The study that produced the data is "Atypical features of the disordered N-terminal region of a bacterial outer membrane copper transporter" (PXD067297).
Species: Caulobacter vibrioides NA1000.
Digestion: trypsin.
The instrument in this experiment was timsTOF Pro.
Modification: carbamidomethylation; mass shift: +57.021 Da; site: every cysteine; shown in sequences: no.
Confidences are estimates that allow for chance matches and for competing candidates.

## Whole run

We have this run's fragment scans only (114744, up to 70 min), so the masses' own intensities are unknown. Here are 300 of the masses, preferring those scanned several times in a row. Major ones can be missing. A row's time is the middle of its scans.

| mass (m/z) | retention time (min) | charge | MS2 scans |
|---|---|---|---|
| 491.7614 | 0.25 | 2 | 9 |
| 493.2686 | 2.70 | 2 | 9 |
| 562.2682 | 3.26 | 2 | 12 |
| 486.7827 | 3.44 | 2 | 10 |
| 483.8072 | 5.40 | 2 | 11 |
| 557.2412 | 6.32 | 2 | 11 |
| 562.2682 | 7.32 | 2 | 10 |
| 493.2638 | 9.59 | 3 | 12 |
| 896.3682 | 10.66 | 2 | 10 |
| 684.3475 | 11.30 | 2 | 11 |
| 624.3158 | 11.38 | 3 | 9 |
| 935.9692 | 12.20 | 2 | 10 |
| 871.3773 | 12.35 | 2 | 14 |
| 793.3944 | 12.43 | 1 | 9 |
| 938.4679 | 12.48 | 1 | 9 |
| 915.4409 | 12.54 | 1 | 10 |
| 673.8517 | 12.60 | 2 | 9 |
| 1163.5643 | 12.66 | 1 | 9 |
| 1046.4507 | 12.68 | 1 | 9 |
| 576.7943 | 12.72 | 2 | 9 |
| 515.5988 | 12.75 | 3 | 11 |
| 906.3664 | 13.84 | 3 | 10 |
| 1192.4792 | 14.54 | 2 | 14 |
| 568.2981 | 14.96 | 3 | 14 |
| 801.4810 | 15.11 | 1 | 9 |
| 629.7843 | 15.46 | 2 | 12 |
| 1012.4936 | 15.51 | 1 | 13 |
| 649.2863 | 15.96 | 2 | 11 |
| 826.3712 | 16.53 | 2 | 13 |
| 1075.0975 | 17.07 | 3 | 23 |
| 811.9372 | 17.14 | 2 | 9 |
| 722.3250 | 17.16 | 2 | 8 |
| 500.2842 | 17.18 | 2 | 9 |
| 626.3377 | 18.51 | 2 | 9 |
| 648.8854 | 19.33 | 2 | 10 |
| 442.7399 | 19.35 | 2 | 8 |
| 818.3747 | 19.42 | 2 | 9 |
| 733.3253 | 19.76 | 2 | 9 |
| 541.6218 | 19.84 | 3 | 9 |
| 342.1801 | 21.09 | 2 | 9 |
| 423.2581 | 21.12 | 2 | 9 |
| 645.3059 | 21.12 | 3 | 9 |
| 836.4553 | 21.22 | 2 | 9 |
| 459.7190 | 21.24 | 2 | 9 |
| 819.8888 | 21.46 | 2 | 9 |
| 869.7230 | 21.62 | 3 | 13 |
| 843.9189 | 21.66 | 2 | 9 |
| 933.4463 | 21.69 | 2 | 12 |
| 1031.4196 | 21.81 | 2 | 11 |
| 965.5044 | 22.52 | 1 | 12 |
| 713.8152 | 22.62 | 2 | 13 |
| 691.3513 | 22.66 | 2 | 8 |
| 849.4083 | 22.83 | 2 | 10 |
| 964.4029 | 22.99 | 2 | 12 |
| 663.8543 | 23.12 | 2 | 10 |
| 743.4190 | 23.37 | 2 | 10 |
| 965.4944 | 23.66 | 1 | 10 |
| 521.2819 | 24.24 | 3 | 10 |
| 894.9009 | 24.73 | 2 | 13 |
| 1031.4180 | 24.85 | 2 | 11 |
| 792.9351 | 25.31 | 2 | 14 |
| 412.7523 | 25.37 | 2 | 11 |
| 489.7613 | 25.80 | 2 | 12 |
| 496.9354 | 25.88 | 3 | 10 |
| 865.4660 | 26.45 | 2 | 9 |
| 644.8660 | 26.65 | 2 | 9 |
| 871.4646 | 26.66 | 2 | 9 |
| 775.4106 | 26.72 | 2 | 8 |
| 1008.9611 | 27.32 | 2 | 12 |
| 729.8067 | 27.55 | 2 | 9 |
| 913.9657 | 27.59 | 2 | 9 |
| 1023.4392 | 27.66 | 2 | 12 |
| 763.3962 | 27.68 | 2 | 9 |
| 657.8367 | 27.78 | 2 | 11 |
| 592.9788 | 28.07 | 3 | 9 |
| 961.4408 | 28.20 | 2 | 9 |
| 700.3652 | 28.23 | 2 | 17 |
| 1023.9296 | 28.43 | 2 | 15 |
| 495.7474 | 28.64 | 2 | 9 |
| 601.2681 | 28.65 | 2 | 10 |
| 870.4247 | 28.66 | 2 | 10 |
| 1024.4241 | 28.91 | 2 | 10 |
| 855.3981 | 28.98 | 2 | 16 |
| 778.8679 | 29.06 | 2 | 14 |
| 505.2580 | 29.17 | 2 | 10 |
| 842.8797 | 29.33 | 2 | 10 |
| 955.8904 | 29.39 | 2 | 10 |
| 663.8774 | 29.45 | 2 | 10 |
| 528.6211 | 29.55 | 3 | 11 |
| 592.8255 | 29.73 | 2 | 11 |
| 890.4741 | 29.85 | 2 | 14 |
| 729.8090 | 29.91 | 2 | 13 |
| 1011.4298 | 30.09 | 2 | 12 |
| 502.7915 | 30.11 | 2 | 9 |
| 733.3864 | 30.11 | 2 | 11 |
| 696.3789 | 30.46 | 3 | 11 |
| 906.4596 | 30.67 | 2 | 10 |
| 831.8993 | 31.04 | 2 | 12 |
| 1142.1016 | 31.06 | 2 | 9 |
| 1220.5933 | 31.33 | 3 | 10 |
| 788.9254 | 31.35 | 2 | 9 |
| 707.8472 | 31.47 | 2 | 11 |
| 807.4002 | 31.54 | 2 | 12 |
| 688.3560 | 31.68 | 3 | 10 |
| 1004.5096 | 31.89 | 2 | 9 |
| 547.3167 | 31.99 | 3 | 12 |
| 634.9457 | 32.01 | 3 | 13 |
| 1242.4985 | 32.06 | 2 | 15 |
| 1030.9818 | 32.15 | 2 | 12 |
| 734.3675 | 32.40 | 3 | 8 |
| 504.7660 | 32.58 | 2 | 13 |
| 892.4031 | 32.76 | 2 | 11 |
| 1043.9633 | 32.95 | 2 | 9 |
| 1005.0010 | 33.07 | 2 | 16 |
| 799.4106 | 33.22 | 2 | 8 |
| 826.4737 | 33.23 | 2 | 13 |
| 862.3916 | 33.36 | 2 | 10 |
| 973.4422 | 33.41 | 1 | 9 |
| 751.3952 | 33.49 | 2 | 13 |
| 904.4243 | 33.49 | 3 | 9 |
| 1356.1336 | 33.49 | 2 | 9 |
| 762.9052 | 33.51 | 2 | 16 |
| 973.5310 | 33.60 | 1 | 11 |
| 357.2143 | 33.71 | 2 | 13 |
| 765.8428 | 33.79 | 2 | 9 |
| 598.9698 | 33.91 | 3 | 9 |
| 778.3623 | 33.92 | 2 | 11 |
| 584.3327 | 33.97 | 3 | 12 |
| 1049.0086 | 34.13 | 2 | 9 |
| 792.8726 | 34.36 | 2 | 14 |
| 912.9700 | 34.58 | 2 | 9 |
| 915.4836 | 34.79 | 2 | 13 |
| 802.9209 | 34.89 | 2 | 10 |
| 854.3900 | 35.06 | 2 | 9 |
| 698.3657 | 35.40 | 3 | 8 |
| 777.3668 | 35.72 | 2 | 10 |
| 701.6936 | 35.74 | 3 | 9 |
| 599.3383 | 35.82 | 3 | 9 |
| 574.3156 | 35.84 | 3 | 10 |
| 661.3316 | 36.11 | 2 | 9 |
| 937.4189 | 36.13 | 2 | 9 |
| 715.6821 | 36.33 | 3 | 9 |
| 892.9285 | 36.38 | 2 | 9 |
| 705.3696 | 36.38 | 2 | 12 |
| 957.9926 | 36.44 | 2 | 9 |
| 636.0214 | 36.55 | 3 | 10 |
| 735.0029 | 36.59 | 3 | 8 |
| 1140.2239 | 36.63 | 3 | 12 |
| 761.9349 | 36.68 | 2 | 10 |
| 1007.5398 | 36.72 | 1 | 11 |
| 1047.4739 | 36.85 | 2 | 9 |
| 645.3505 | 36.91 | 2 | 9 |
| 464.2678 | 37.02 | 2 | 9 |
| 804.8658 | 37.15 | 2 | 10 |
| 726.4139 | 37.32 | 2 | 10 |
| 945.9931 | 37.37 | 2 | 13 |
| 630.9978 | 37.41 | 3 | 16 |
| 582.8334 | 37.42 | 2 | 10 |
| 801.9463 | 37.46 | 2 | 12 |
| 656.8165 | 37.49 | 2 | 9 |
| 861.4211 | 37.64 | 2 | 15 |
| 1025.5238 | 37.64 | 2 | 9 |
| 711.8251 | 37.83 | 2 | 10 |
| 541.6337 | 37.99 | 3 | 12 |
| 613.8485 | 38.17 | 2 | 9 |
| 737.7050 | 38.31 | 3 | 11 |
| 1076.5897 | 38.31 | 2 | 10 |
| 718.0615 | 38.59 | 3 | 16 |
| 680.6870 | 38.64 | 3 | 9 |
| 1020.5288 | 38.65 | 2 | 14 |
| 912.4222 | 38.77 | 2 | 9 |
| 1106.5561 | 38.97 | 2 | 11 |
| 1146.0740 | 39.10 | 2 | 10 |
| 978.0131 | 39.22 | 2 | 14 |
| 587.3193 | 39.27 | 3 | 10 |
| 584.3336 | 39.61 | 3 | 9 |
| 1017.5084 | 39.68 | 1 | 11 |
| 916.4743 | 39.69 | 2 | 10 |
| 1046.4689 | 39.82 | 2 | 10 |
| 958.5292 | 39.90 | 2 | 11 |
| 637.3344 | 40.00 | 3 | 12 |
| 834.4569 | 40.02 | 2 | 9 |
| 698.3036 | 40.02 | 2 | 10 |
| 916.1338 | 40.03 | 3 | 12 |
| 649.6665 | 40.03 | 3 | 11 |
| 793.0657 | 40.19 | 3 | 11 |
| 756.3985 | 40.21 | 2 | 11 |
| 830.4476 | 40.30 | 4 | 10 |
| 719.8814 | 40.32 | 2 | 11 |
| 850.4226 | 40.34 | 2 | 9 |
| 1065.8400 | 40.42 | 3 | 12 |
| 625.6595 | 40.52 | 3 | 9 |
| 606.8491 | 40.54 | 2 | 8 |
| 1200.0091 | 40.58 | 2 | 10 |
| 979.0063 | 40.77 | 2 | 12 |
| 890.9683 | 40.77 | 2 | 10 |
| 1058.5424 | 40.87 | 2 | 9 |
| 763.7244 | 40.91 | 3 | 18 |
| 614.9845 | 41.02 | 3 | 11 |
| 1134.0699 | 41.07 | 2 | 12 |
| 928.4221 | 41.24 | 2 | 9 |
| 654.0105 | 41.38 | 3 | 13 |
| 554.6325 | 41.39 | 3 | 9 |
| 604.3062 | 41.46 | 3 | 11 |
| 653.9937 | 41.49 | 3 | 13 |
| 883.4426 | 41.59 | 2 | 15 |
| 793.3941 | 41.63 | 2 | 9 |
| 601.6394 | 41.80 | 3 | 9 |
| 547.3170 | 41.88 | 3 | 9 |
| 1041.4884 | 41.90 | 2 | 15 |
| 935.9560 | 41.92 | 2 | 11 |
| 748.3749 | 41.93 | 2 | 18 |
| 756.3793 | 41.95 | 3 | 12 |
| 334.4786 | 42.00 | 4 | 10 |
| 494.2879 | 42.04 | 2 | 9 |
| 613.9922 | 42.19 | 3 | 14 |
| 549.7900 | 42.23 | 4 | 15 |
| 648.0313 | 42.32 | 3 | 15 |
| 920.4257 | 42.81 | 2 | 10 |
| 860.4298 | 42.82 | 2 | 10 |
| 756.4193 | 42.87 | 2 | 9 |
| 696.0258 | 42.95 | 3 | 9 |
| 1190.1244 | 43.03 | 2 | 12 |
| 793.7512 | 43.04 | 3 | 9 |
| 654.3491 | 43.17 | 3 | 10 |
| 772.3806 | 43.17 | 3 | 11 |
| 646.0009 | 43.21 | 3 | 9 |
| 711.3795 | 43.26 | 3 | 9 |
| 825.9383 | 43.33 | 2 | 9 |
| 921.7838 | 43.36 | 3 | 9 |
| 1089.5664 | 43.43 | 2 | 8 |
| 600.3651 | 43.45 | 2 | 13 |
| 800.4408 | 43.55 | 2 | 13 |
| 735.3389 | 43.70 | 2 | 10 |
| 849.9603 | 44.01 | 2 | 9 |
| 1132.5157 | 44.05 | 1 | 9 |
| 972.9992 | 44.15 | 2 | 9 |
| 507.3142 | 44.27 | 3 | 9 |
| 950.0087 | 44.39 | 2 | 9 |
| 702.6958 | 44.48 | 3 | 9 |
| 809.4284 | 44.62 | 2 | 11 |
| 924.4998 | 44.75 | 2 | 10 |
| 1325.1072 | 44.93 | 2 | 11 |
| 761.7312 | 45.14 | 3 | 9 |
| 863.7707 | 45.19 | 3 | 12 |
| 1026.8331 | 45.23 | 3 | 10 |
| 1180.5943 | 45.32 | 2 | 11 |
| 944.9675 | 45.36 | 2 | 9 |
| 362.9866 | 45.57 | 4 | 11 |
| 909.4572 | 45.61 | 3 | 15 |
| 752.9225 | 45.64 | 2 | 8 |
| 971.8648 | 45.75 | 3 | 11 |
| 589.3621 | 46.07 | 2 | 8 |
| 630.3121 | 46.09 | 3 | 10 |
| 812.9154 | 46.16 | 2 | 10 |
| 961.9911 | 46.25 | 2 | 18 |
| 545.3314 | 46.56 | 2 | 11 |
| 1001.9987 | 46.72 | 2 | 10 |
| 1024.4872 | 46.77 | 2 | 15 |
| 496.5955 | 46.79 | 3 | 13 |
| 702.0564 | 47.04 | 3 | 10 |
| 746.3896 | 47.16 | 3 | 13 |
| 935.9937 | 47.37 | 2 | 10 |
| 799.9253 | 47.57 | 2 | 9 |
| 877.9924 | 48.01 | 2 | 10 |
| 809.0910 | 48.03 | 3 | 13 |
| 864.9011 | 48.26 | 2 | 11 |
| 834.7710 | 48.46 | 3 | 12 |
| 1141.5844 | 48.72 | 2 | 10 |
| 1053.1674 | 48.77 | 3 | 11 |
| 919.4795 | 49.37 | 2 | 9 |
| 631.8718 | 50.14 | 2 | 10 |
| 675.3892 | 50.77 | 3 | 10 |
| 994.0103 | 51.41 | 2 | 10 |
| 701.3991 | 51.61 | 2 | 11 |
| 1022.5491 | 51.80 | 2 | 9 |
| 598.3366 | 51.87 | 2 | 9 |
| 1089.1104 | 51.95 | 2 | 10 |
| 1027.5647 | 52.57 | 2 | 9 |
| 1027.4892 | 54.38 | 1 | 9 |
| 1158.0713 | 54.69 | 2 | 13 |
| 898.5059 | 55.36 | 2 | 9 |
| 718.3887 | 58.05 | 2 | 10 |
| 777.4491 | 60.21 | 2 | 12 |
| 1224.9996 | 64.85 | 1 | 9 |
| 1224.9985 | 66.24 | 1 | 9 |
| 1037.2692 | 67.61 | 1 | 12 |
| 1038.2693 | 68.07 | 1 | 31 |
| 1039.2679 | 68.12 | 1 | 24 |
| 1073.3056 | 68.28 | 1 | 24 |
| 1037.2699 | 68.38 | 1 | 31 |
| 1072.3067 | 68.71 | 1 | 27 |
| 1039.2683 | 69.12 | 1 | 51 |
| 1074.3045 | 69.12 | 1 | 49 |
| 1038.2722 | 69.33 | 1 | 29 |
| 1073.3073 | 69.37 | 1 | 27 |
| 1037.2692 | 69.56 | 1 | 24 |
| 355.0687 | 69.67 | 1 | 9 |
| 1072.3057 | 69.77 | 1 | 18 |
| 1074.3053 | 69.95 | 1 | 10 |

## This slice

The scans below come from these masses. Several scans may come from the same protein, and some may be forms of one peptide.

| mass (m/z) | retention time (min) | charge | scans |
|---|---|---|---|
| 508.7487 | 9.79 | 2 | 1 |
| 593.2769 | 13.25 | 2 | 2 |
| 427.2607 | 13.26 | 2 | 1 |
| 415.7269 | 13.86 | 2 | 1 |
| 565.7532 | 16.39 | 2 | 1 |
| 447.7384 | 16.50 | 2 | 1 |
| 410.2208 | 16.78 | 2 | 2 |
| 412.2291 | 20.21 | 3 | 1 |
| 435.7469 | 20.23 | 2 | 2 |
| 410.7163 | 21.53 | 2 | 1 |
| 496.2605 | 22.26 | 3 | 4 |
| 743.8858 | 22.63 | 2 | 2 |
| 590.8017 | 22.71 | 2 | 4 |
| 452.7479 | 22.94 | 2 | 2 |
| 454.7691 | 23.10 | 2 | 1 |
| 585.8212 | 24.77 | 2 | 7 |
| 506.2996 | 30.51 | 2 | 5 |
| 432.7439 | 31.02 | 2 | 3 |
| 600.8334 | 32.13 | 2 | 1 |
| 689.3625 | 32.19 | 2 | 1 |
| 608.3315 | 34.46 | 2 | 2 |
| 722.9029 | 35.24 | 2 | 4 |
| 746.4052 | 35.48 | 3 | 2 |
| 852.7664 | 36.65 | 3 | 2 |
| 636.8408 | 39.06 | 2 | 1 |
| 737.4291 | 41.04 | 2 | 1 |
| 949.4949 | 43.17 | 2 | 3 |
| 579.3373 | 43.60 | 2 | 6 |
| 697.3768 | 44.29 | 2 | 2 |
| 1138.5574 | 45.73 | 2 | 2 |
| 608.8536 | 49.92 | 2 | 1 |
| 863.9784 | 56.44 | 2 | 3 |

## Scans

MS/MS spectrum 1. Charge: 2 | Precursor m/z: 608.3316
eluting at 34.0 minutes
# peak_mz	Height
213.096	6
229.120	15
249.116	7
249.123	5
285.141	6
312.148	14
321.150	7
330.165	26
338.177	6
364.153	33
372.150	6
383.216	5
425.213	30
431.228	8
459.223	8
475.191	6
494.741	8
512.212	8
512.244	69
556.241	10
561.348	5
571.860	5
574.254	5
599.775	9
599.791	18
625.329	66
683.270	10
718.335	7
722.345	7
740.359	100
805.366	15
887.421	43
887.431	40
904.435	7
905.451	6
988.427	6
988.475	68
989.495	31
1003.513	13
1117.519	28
Identified fragments: 718.335 (y6), 805.366 (y7), 887.421 (y8-NH3), 904.435 (y8), 1003.513 (y9)
Proposed peptide: LVVVSLDGEER 90%
Source protein: Uncharacterized protein CC_0952 (CC_0952, Q45979)

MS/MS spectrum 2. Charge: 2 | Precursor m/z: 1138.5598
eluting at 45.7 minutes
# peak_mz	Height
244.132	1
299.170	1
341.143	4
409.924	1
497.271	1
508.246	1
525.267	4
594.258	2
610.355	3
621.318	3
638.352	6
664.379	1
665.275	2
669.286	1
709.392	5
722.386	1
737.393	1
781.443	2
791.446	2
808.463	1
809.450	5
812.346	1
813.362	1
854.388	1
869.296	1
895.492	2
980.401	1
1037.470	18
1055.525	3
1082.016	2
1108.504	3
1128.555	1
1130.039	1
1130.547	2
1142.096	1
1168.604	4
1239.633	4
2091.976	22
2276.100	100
Identified fragments: 244.132 (y2-NH3), 299.170 (NIA internal), 341.143 (PEN internal), 497.271 (a5), 508.246 (b5-NH3), 525.267 (b5), 594.258 (y5), 610.355 (a6), 621.318 (b6-NH3), 638.352 (b6), 709.392 (b7), 808.463 (b8), 812.346 (y7), 895.492 (b9), 1037.470 (y10), 1055.525 (b10), 1082.016 (y21++), 1108.504 (y11), 1130.039 (p-NH3++), 1130.547 (p-NH3++ isotope), 1168.604 (b11), 1239.633 (b12), 2091.976 (y20), 2276.100 (p)
Proposed peptide: LAPENIAVSCIAPGAFASDMNK 99%
Source protein: D-xylose 1-dehydrogenase (CCNA_01642, A0A0H3C8G0)

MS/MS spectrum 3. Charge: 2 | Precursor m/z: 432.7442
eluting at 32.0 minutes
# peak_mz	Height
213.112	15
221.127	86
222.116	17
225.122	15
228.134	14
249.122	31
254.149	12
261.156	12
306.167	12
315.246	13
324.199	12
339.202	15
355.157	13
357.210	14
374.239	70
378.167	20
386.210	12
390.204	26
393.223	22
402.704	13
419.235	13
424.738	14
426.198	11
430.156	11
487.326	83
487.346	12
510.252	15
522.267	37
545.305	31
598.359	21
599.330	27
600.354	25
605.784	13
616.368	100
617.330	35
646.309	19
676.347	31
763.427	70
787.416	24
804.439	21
Identified fragments: 221.127 (a2), 228.134 (LN internal), 249.122 (b2), 261.156 (y2), 357.210 (y3-NH3), 374.239 (y3), 378.167 (b3), 390.204 (FEL internal), 487.326 (y4), 598.359 (y5-H2O), 616.368 (y5)
Proposed peptide: TFELLNK 99%
Source protein: Stalk cross-band protein StpD (stpD, A0A0H3C9Z9)

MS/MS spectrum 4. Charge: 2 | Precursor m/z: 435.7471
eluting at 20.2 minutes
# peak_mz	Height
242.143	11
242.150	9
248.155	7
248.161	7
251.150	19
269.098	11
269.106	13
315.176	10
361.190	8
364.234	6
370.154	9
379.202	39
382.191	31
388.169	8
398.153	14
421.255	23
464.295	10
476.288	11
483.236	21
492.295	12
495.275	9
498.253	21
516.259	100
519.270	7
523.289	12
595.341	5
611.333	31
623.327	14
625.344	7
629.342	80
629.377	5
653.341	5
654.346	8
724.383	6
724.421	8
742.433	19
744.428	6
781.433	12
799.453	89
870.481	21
Identified fragments: 242.150 (b3), 248.161 (y2), 251.150 (LH internal), 269.106 (HM internal), 315.176 (y5++), 361.190 (y3-H2O), 364.234 (LLH internal), 370.154 (HMT internal), 379.202 (y3), 382.191 (LHM internal), 421.255 (GLLH internal), 464.295 (a5), 483.236 (LHMT internal), 492.295 (b5), 495.275 (LLHM internal), 498.253 (y4-H2O), 516.259 (y4), 595.341 (a6), 611.333 (y5-H2O), 623.327 (b6), 629.342 (y5), 724.383 (b7), 724.421 (y6-H2O), 742.433 (y6), 781.433 (y7-H2O), 799.453 (y7)
Proposed peptide: AGLLHMTK 99%
Source protein: D-xylose 1-dehydrogenase (CCNA_01642, A0A0H3C8G0)

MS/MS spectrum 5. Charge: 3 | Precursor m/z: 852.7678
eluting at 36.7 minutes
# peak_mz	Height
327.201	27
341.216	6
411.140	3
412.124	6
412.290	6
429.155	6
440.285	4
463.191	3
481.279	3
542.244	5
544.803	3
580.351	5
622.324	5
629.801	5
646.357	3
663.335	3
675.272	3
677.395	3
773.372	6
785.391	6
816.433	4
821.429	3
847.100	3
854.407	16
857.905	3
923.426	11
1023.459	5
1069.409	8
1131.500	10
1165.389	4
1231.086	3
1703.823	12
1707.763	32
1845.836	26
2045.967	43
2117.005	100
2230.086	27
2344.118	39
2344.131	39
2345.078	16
Identified fragments: 327.201 (b3), 341.216 (INI internal), 412.290 (a4), 440.285 (b4), 580.351 (b6-H2O), 622.324 (y6), 629.801 (y11++), 773.372 (y14++), 785.391 (y7), 847.100 (p-NH3+++), 923.426 (y17++), 1845.836 (y17), 2045.967 (y19), 2117.005 (y20), 2230.086 (y21), 2344.131 (y22)
Proposed peptide: VINIASIDGQSVTKDETYPYGASK 90%
Source protein: D-xylose 1-dehydrogenase (CCNA_01642, A0A0H3C8G0)

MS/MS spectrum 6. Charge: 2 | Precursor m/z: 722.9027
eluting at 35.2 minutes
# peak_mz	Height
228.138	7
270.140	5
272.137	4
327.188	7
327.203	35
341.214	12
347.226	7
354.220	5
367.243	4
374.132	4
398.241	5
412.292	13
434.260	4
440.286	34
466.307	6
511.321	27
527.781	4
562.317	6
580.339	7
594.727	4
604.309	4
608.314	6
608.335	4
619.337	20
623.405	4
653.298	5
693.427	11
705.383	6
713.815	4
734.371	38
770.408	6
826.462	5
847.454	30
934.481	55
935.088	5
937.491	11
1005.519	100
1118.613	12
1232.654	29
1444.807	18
Compared with scan 5, the neutral mass is about 1111.49 Da lighter. The peaks in common include that scan's b3 and b4. Shifted by that mass: that scan's y19 to 934.481 (y9 here), y20 to 1005.519 (y10 here), y21 to 1118.613 (y11 here), y22 to 1232.654 (y12 here).
Identified fragments: 327.203 (b3), 347.226 (y3), 412.292 (a4), 434.260 (y4), 440.286 (b4), 511.321 (b5), 562.317 (y5), 580.339 (b6-H2O), 608.314 (y12-NH3++), 619.337 (y6), 693.427 (b7-H2O), 734.371 (y7), 826.462 (b8), 847.454 (y8), 934.481 (y9), 1005.519 (y10), 1118.613 (y11), 1232.654 (y12), 1444.807 (p)
Proposed peptide: VINIASIDGQSVTK 99%
Source protein: D-xylose 1-dehydrogenase (CCNA_01642, A0A0H3C8G0)

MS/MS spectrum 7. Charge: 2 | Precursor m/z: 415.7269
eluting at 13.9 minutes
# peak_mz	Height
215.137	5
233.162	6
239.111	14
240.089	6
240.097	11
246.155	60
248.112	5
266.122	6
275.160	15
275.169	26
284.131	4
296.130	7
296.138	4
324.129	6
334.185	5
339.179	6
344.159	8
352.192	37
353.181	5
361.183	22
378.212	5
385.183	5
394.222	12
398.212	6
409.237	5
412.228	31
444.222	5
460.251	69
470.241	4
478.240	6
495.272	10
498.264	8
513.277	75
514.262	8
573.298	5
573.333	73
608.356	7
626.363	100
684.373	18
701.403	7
Identified fragments: 275.169 (y3), 296.138 (THG internal), 378.212 (y7-H2O++), 394.222 (y4-H2O), 412.228 (y4), 495.272 (y5-H2O), 513.277 (y5), 608.356 (y6-H2O), 626.363 (y6)
Proposed peptide: GFLTHGAK 95%
Source protein: D-xylose 1-dehydrogenase (CCNA_01642, A0A0H3C8G0)

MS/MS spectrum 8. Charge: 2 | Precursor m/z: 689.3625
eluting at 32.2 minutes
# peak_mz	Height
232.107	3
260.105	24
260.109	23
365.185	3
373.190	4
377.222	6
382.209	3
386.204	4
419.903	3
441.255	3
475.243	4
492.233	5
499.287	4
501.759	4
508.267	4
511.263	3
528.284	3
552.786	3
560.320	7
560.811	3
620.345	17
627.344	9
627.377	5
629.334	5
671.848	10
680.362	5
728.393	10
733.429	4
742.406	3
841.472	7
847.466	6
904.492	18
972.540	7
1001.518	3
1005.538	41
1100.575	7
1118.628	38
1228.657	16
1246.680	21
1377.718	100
Identified fragments: 260.105 (b2), 373.190 (b3), 377.222 (y3), 386.204 (ITGN internal), 620.345 (y5), 680.362 (p-H2O++), 733.429 (y6), 847.466 (y7), 904.492 (y8), 1001.518 (b9), 1005.538 (y9), 1100.575 (b10), 1118.628 (y10), 1246.680 (y11), 1377.718 (p)
Proposed peptide: MQITGNLKDVMK 99%
Source protein: Lon protease (lon, B8GX12)

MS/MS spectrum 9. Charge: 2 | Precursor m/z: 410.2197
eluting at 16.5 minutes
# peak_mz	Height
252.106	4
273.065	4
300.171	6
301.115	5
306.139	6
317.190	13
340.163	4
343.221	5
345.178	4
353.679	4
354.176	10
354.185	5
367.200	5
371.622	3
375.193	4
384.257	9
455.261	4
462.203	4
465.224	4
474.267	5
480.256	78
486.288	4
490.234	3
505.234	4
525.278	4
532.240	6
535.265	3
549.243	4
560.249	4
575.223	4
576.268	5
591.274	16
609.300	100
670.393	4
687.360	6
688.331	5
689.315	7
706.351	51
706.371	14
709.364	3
Identified fragments: 317.190 (y3), 353.679 (y6++), 480.256 (y4), 532.240 (PEYAA internal), 609.300 (y5), 706.351 (y6)
Proposed peptide: IPEYAAR 98%
Source protein: UDP-glucose:undecaprenyl-phosphate glucose-1-phosphate transferase (pssY, Q9ABR0)

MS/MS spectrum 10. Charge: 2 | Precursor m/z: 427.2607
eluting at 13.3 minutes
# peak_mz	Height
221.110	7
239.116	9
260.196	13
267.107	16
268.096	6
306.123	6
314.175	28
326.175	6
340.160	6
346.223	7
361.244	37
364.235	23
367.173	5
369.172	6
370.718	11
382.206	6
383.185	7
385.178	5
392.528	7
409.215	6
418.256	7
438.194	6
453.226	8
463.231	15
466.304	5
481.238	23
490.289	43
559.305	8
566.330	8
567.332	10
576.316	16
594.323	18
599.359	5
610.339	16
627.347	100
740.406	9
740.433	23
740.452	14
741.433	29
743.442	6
Identified fragments: 260.196 (y2), 267.107 (HE internal), 314.175 (y5++), 346.223 (b3-H2O), 361.244 (y3), 364.235 (b3), 370.718 (y6++), 418.256 (p-H2O++), 481.238 (IHET internal), 490.289 (y4), 566.330 (a5), 576.316 (b5-H2O), 594.323 (b5), 627.347 (y5), 740.433 (y6)
Proposed peptide: IIHETIK 99%
Source protein: Stalk cross-band protein StpD (stpD, A0A0H3C9Z9)

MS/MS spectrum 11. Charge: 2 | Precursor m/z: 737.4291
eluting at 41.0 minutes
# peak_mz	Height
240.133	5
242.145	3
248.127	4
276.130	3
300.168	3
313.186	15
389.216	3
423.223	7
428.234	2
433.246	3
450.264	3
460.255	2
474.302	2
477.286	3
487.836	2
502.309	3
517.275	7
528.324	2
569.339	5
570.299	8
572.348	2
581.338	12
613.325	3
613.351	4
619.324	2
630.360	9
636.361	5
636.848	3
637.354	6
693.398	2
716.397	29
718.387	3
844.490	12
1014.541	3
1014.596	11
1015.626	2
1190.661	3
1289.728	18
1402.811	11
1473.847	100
Identified fragments: 313.186 (b3), 389.216 (LQF internal), 423.223 (y3), 460.255 (b4), 517.275 (b5), 581.338 (y10++), 613.325 (b6-NH3), 630.360 (b6), 636.361 (y11-H2O++), 636.848 (y11-NH3++), 693.398 (y12-NH3++), 716.397 (y6), 844.490 (y7), 1014.596 (y9), 1289.728 (y11), 1402.811 (y12), 1473.847 (p)
Proposed peptide: ALQFGIKPPVFEK 99%
Source protein: Lon protease (lon, B8GX12)

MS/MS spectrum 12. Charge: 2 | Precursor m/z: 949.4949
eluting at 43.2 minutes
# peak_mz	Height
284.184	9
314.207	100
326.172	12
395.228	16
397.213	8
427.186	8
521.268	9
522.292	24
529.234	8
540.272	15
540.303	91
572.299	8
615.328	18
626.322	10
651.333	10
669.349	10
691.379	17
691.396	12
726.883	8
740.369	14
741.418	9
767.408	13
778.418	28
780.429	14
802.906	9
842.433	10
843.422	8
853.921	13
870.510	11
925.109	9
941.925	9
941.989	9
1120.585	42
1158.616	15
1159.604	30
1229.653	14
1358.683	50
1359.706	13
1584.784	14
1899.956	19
Identified fragments: 314.207 (y3), 326.172 (EPV internal), 521.268 (PPPASA internal), 522.292 (y5-H2O), 540.303 (y5), 651.333 (y6-H2O), 669.349 (y6), 691.379 (b8), 740.369 (y7), 778.418 (b9), 1120.585 (y11), 1158.616 (b13), 1229.653 (b14), 1358.683 (b15), 1584.784 (b17)
Proposed peptide: GPPPASALSPSPVAEPEPVV 90%
Source protein: Uncharacterized protein CC_0952 (CC_0952, Q45979)

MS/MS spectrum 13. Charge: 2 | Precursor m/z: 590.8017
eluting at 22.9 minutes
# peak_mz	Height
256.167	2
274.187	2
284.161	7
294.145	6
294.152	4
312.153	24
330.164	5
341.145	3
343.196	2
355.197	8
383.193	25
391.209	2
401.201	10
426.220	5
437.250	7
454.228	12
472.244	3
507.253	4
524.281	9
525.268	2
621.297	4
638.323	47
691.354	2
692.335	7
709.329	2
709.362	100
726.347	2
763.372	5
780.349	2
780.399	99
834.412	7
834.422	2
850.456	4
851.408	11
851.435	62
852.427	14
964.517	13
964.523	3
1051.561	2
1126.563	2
Identified fragments: 256.167 (IAA internal), 274.187 (y2), 312.153 (b3-H2O), 330.164 (b3), 343.196 (SIAA internal), 383.193 (b4-H2O), 401.201 (b4), 426.220 (y8++), 437.250 (y3), 454.228 (b5-H2O), 472.244 (b5), 507.253 (y4-NH3), 524.281 (y4), 525.268 (b6-H2O), 621.297 (y5-NH3), 638.323 (y5), 691.354 (y6-H2O), 692.335 (y6-NH3), 709.362 (y6), 726.347 (b8-H2O), 763.372 (y7-NH3), 780.399 (y7), 834.412 (y8-NH3), 851.435 (y8), 964.523 (y9), 1051.561 (y10)
Proposed peptide: ESIAAANSYVR 99%
Source protein: Lon protease (lon, B8GX12)

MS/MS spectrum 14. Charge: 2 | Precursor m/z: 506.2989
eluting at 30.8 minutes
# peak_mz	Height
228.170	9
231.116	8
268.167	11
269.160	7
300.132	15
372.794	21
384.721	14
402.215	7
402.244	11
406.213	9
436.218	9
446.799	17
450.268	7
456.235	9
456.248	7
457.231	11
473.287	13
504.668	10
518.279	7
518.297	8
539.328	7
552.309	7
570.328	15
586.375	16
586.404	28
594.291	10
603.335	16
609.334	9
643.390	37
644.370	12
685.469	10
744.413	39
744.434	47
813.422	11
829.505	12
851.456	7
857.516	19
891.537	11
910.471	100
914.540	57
Identified fragments: 268.167 (b3), 402.244 (y3), 456.248 (y4-NH3), 473.287 (y4), 539.328 (b6), 586.375 (y5), 643.390 (y6), 744.434 (y7), 857.516 (y8), 914.540 (y9)
Proposed peptide: PGLTGLAQVR 99%
Source protein: UDP-glucose:undecaprenyl-phosphate glucose-1-phosphate transferase (pssY, Q9ABR0)

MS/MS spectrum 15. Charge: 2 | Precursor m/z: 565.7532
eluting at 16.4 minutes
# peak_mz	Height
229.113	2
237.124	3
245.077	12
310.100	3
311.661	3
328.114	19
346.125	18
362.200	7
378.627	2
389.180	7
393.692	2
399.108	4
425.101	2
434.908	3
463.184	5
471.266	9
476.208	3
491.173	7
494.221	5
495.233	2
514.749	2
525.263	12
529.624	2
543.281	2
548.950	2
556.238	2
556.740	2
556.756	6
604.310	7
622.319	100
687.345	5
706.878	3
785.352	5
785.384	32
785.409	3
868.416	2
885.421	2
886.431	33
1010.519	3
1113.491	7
Identified fragments: 245.077 (b2), 311.661 (y6++), 328.114 (b3-H2O), 346.125 (b3), 362.200 (y4), 389.180 (PYGA internal), 491.173 (b4-H2O), 525.263 (y5), 604.310 (y6-H2O), 622.319 (y6), 785.384 (y7), 868.416 (y8-H2O), 886.431 (y8)
Proposed peptide: DETYPYGASK 99%
Source protein: D-xylose 1-dehydrogenase (CCNA_01642, A0A0H3C8G0)

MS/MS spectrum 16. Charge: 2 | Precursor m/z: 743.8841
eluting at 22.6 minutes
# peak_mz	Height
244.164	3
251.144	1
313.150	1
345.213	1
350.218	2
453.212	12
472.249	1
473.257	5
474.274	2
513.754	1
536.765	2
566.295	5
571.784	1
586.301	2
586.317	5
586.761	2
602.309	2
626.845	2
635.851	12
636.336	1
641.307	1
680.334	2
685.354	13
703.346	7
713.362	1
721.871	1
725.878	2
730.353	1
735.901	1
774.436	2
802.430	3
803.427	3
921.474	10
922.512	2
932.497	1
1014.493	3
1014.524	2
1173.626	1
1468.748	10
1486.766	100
Identified fragments: 244.164 (y2), 345.213 (y3), 350.218 (VHI internal), 453.212 (b4), 566.295 (b5), 571.784 (b11++), 586.317 (y11++), 626.845 (y12-H2O++), 635.851 (y12++), 685.354 (y7), 703.346 (b6), 802.430 (b7), 921.474 (y9), 1014.493 (b9), 1486.766 (p)
Proposed peptide: TDVHIHVPDGATPK 99%
Source protein: Lon protease (lon, B8GX12)

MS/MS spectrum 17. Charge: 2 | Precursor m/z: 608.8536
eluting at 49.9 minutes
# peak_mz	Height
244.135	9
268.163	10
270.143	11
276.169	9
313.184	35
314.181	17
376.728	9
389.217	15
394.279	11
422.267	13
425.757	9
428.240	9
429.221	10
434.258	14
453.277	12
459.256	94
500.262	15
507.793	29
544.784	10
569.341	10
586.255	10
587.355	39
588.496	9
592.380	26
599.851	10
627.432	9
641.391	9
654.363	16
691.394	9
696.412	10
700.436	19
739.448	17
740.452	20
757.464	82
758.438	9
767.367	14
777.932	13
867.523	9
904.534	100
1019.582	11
Identified fragments: 313.184 (b3), 389.217 (LQF internal), 459.256 (y4), 587.355 (y5), 599.851 (p-H2O++), 700.436 (y6), 740.452 (b7-H2O), 757.464 (y7), 904.534 (y8)
Proposed peptide: ALQFGIKPPVF 99%
Source protein: Lon protease (lon, B8GX12)

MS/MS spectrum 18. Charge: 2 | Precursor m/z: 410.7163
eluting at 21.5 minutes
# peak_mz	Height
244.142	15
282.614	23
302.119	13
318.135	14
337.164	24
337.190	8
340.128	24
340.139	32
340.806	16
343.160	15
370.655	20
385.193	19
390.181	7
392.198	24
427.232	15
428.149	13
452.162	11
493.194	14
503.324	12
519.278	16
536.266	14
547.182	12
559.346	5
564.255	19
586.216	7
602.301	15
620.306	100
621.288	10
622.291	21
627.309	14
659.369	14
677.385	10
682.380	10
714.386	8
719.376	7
Identified fragments: 343.160 (DLN internal), 392.198 (y3), 602.301 (y5-H2O), 620.306 (y5), 719.376 (y6)
Proposed peptide: TVDLNMK 65%
Source protein: D-xylose 1-dehydrogenase (CCNA_01642, A0A0H3C8G0), if the peptide is right

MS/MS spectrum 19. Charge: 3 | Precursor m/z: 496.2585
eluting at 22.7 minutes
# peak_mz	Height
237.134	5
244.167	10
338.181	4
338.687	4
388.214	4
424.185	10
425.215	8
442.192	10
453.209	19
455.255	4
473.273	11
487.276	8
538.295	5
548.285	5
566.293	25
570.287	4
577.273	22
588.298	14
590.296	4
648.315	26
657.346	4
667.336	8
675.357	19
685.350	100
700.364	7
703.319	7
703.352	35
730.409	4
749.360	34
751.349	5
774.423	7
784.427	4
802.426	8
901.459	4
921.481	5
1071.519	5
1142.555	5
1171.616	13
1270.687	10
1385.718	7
Same neutral mass as scan 16, at another charge and at about the same time. Shared peaks include scan 16's b4, b5, b6, b7, y2, y7 and y9.
Identified fragments: 237.134 (VH internal), 244.167 (y2), 425.215 (a4), 442.192 (PDGAT internal), 453.209 (b4), 455.255 (y5-H2O), 473.273 (y5), 487.276 (VHIH internal), 538.295 (a5), 548.285 (b5-H2O), 566.293 (b5), 570.287 (y6-H2O), 588.298 (y6), 667.336 (y7-H2O), 675.357 (a6), 685.350 (y7), 703.352 (b6), 774.423 (a7), 784.427 (y8), 802.426 (b7), 921.481 (y9), 1071.519 (b10), 1142.555 (b11), 1171.616 (y11), 1270.687 (y12), 1385.718 (y13)
Proposed peptide: TDVHIHVPDGATPK 99%
Source protein: Lon protease (lon, B8GX12)

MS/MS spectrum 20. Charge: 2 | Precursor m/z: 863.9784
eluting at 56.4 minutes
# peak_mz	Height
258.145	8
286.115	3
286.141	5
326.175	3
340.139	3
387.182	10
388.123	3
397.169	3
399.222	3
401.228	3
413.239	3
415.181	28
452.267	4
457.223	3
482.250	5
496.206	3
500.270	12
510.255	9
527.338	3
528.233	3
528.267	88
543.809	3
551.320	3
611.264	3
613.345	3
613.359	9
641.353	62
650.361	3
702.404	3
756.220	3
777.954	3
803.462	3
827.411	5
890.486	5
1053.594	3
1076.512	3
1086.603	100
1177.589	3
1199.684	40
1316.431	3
Identified fragments: 258.145 (a3), 286.141 (b3), 397.169 (b4-H2O), 413.239 (GLEI internal), 415.181 (b4), 500.270 (a5), 510.255 (b5-H2O), 528.267 (b5), 543.809 (y10++), 613.359 (a6), 641.353 (b6), 702.404 (y6), 777.954 (y14++), 803.462 (y7), 890.486 (y8), 1086.603 (y10), 1199.684 (y11)
Proposed peptide: DGLEIIPVSTVDEVLK 99%
Source protein: Lon protease (lon, B8GX12)

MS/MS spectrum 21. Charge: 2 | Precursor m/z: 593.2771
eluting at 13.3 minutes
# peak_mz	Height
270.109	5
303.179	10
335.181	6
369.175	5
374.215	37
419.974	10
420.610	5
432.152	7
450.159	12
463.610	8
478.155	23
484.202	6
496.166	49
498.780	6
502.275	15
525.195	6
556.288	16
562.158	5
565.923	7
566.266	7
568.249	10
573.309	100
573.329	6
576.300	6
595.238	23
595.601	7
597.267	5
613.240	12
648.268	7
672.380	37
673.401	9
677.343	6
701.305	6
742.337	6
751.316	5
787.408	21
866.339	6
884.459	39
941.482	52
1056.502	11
Identified fragments: 270.109 (DGP internal), 303.179 (y2), 369.175 (GPDV internal), 374.215 (y3), 496.166 (b5-H2O), 502.275 (y4), 556.288 (y5-NH3), 573.309 (y5), 595.238 (b6-H2O), 613.240 (b6), 672.380 (y6), 787.408 (y7), 884.459 (y8), 941.482 (y9), 1056.502 (y10)
Proposed peptide: EDGPDVAQAQR 99%
Source protein: UDP-glucose:undecaprenyl-phosphate glucose-1-phosphate transferase (pssY, Q9ABR0)

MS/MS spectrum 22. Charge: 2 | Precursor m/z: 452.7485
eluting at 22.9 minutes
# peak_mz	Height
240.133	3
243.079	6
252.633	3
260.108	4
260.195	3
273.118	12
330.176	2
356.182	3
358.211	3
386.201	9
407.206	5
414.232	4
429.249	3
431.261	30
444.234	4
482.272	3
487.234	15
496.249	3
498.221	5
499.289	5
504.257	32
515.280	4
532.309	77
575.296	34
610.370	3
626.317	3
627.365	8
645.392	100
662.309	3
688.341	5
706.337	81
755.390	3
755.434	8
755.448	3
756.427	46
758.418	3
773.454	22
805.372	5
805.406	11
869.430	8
Relative to scan 8, this peptide measures about 473.23 Da lighter. The peaks in common include that scan's b2. Shifted by that mass: that scan's y6 to 260.195 (y2 here), y8 to 431.261 (y4 here), y9 to 532.309 (y5 here), y10 to 645.392 (y6 here), y11 to 773.454 (y7 here).
Identified fragments: 243.079 (b2-NH3), 260.108 (b2), 260.195 (y2), 273.118 (TGN internal), 386.201 (ITGN internal), 414.232 (y4-NH3), 431.261 (y4), 444.234 (p-NH3++), 515.280 (y5-NH3), 532.309 (y5), 645.392 (y6), 755.448 (y7-H2O), 756.427 (y7-NH3), 773.454 (y7)
Proposed peptide: MQITGNLK 99%
Source protein: Lon protease (lon, B8GX12)

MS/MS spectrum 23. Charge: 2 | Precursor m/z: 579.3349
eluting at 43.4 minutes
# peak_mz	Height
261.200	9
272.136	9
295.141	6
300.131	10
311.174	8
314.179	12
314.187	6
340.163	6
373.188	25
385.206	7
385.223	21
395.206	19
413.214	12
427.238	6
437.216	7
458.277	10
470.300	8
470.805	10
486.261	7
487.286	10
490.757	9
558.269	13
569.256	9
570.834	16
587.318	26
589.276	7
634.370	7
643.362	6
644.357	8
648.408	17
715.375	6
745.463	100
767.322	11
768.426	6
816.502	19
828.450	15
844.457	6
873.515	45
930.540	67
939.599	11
Identified fragments: 373.188 (PFQ internal), 395.206 (b6-H2O), 413.214 (b6), 648.408 (y5), 745.463 (y6), 816.502 (y7), 873.515 (y8), 930.540 (y9)
Proposed peptide: GGLGGAPFQILK 90%
Source protein: UDP-glucose:undecaprenyl-phosphate glucose-1-phosphate transferase (pssY, Q9ABR0)

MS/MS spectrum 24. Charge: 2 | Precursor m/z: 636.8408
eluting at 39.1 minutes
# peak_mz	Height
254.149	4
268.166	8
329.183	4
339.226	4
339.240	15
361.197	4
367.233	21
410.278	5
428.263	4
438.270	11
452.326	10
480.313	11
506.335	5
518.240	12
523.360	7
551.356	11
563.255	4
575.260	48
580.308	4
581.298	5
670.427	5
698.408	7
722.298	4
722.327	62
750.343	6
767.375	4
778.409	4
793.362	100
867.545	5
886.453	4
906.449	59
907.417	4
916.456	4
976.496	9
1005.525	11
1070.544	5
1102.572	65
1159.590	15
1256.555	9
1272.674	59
Identified fragments: 254.149 (GPV internal), 268.166 (b3), 339.240 (a4), 367.233 (b4), 452.326 (a5), 480.313 (b5), 518.240 (y5), 523.360 (a6), 551.356 (b6), 575.260 (y6), 580.308 (y12++), 722.327 (y7), 793.362 (y8), 906.449 (y9), 1005.525 (y10), 1102.572 (y11), 1159.590 (y12), 1272.674 (p)
Proposed peptide: IGPVLAFGGPCGK 99%
Source protein: Stalk cross-band protein StpD (stpD, A0A0H3C9Z9)

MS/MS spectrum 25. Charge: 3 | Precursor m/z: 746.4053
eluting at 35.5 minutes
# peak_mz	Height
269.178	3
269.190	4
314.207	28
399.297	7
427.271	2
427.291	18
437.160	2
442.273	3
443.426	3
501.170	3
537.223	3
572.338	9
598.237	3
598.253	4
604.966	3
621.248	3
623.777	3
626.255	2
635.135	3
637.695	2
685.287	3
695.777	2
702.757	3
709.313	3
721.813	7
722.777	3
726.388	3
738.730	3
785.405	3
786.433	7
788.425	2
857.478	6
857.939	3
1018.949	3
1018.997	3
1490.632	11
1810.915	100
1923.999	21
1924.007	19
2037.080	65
Identified fragments: 314.207 (b3), 399.297 (a4), 427.291 (b4), 572.338 (y5), 726.388 (b13++), 786.433 (y7), 857.478 (y8), 1810.915 (y16), 1923.999 (y17), 2037.080 (y18)
Proposed peptide: TVLIPQENEKDLADVPQTVK 90%
Source protein: Lon protease (lon, B8GX12)

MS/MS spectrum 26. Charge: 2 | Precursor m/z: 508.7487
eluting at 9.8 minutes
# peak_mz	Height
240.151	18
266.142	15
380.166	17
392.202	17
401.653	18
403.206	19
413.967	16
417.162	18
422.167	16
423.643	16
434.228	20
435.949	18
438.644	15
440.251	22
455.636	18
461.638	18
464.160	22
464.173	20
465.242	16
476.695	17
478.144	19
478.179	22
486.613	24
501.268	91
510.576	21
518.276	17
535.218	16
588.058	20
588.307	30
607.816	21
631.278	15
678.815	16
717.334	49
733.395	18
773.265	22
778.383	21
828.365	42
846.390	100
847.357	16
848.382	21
Identified fragments: 501.268 (y5), 588.307 (y6), 717.334 (y7), 828.365 (y8-H2O), 846.390 (y8)
Proposed peptide: AVEESPAGEK 90%
Source protein: Alpha/beta hydrolase family protein (CCNA_00901, A0A0H3C6S1)

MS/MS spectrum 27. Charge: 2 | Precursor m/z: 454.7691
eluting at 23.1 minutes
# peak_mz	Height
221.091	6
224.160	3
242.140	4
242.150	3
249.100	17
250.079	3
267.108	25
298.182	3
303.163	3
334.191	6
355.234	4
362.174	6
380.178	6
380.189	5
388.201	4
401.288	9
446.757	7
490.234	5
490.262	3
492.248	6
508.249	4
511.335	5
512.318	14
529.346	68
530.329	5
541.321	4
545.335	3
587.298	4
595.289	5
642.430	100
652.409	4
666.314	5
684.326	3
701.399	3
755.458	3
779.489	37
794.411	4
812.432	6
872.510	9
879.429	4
Identified fragments: 242.150 (IQ internal), 249.100 (b2-H2O), 267.108 (b2), 355.234 (IQL internal), 380.189 (b3), 401.288 (y3), 490.234 (b4-H2O), 508.249 (b4), 511.335 (y4-H2O), 512.318 (y4-NH3), 529.346 (y4), 642.430 (y5), 779.489 (y6)
Proposed peptide: EHIQLLR 99%
Source protein: Stalk cross-band protein StpD (stpD, A0A0H3C9Z9)

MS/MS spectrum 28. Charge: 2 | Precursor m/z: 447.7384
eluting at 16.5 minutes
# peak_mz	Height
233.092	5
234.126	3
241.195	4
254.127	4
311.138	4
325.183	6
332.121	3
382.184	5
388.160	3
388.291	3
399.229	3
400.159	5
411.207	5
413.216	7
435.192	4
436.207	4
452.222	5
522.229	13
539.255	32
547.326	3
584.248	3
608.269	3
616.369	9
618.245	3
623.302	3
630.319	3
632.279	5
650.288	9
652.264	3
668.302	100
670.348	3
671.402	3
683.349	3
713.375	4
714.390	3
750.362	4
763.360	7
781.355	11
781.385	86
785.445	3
Identified fragments: 382.184 (y6-H2O++), 435.192 (y3-NH3), 452.222 (y3), 522.229 (y4-NH3), 539.255 (y4), 650.288 (y5-H2O), 668.302 (y5), 763.360 (y6-H2O), 781.385 (y6)
Proposed peptide: ILESYNR 99%
Source protein: Taurine transport system permease protein tauC (tauC, A0A0H3CAJ5)

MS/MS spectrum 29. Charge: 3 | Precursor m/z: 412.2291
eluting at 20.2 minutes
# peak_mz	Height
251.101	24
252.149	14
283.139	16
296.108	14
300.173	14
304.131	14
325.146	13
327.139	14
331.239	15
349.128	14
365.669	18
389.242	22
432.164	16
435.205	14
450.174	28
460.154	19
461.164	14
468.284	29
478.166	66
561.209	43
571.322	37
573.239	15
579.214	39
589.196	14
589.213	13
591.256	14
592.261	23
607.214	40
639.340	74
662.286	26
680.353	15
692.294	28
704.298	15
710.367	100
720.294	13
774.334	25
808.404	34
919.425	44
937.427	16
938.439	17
Identified fragments: -
Proposed peptide: unidentified

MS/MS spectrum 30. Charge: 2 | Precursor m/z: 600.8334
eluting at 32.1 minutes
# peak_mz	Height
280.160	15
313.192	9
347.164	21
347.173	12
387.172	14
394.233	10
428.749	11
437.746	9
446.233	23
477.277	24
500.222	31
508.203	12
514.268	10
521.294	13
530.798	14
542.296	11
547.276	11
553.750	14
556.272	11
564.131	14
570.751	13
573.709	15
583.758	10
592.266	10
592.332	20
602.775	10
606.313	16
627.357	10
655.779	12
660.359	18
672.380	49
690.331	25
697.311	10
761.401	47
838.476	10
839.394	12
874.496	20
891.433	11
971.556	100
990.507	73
Identified fragments: 347.164 (y3), 428.749 (y8-H2O++), 437.746 (y8++), 446.233 (y4), 477.277 (y9-H2O++), 547.276 (y5), 660.359 (y6), 761.401 (y7), 874.496 (y8), 971.556 (y9)
Proposed peptide: AASPITITVGDR 99%
Source protein: Alpha/beta hydrolase family protein (CCNA_00901, A0A0H3C6S1)

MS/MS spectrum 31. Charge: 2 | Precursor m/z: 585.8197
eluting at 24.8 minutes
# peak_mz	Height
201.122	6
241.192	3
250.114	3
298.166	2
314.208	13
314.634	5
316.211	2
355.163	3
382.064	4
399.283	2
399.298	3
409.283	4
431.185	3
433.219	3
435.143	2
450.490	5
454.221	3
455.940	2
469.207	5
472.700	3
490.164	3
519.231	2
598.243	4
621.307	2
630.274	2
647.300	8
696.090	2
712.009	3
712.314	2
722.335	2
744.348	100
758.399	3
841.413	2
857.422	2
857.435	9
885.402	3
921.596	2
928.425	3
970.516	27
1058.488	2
Compared with scan 25, this peptide measures about 1066.57 Da lighter. Recurring here: that scan's b3. Shifted by that mass: scan 25's y16 to 744.348 (y6 here), y17 to 857.435 (y7 here), y18 to 970.516 (y8 here).
Identified fragments: 201.122 (b2), 314.208 (b3), 409.283 (b4-H2O), 519.231 (y4), 598.243 (PQENE internal), 630.274 (y5-NH3), 647.300 (y5), 744.348 (y6), 857.435 (y7), 970.516 (y8)
Proposed peptide: TVLIPQENEK 99%
Source protein: Lon protease (lon, B8GX12)

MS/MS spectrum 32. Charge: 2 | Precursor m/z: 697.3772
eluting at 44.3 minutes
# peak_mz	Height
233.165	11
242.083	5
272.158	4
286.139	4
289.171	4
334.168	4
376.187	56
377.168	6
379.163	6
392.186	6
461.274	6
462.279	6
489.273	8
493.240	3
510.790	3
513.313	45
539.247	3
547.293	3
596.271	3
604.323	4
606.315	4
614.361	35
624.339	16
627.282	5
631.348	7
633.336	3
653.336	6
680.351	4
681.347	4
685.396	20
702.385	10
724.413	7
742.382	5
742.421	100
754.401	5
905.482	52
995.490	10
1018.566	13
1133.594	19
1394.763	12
Identified fragments: 233.165 (a2), 376.187 (b3), 461.274 (a4), 489.273 (b4), 513.313 (y4), 539.247 (FDLY internal), 614.361 (y5), 685.396 (y6), 724.413 (y7-H2O), 742.421 (y7), 905.482 (y8), 1018.566 (y9), 1133.594 (y10)
Proposed peptide: LFDLYGATPLQR 99%
Source protein: Taurine transport system permease protein tauC (tauC, A0A0H3CAJ5)

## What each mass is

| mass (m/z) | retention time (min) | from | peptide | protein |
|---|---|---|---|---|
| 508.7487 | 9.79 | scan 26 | AVEESPAGEK | Alpha/beta hydrolase family protein (A0A0H3C6S1) |
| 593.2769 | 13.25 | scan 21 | EDGPDVAQAQR | pssY |
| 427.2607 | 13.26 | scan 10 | IIHETIK | stpD |
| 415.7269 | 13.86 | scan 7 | GFLTHGAK | D-xylose 1-dehydrogenase (A0A0H3C8G0) |
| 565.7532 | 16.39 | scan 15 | DETYPYGASK | D-xylose 1-dehydrogenase (A0A0H3C8G0) |
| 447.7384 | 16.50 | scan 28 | ILESYNR | tauC |
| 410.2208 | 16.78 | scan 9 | IPEYAAR | pssY |
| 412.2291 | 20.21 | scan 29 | unlabelled | - |
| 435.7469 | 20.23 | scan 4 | AGLLHMTK | D-xylose 1-dehydrogenase (A0A0H3C8G0) |
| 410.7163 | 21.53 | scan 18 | TVDLNMK (uncertain) | D-xylose 1-dehydrogenase (A0A0H3C8G0), if the peptide is right |
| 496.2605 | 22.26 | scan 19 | TDVHIHVPDGATPK | lon |
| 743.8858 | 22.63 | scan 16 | TDVHIHVPDGATPK | lon |
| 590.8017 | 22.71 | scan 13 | ESIAAANSYVR | lon |
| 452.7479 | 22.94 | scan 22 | MQITGNLK | lon |
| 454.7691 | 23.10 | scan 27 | EHIQLLR | stpD |
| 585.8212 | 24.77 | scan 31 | TVLIPQENEK | lon |
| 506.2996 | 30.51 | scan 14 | PGLTGLAQVR | pssY |
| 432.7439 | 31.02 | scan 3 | TFELLNK | stpD |
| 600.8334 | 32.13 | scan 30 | AASPITITVGDR | Alpha/beta hydrolase family protein (A0A0H3C6S1) |
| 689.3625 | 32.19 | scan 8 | MQITGNLKDVMK | lon |
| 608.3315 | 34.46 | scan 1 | LVVVSLDGEER | CC_0952 |
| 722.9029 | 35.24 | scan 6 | VINIASIDGQSVTK | D-xylose 1-dehydrogenase (A0A0H3C8G0) |
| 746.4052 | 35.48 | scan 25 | TVLIPQENEKDLADVPQTVK | lon |
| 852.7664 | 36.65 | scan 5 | VINIASIDGQSVTKDETYPYGASK | D-xylose 1-dehydrogenase (A0A0H3C8G0) |
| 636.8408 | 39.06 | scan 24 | IGPVLAFGGPCGK | stpD |
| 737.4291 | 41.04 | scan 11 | ALQFGIKPPVFEK | lon |
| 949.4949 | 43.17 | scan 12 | GPPPASALSPSPVAEPEPVV | CC_0952 |
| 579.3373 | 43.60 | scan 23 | GGLGGAPFQILK | pssY |
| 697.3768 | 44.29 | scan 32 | LFDLYGATPLQR | tauC |
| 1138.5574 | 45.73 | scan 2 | LAPENIAVSCIAPGAFASDMNK | D-xylose 1-dehydrogenase (A0A0H3C8G0) |
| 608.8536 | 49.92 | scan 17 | ALQFGIKPPVF | lon |
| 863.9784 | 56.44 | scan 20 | DGLEIIPVSTVDEVLK | lon |

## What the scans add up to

- Scans 1 and 12: 2 peptides of Uncharacterized protein CC_0952 (CC_0952, Q45979). These scans cover residues 61-71 and 87-106 of its 106 residues.
- Scans 2, 4, 5, 6, 7 and 15: 6 peptides of D-xylose 1-dehydrogenase (CCNA_01642, A0A0H3C8G0). These scans cover residues 28-35, 143-174 and 180-201 of its 255 residues. Scan 18 may belong here too.
- Scans 3, 10, 24 and 27: 4 peptides of Stalk cross-band protein StpD (stpD, A0A0H3C9Z9). These scans cover residues 62-68, 97-116 and 212-218 of its 261 residues.
- Scans 8, 11, 13, 16, 17, 19, 20, 22, 25 and 31: 9 peptides of Lon protease (lon, B8GX12). These scans cover residues 619-641, 644-670 and 728-763 of its 799 residues.
- Scans 9, 14, 21 and 23: 4 peptides of UDP-glucose:undecaprenyl-phosphate glucose-1-phosphate transferase (pssY, Q9ABR0). These scans cover residues 118-129, 137-147, 198-204 and 209-218 of its 267 residues.
- Scans 26 and 30: 2 peptides of Alpha/beta hydrolase family protein (CCNA_00901, A0A0H3C6S1). These scans cover residues 28-39 and 209-218 of its 278 residues.
- Scans 28 and 32: 2 peptides of Taurine transport system permease protein tauC (tauC, A0A0H3CAJ5). These scans cover residues 150-161 and 208-214 of its 252 residues.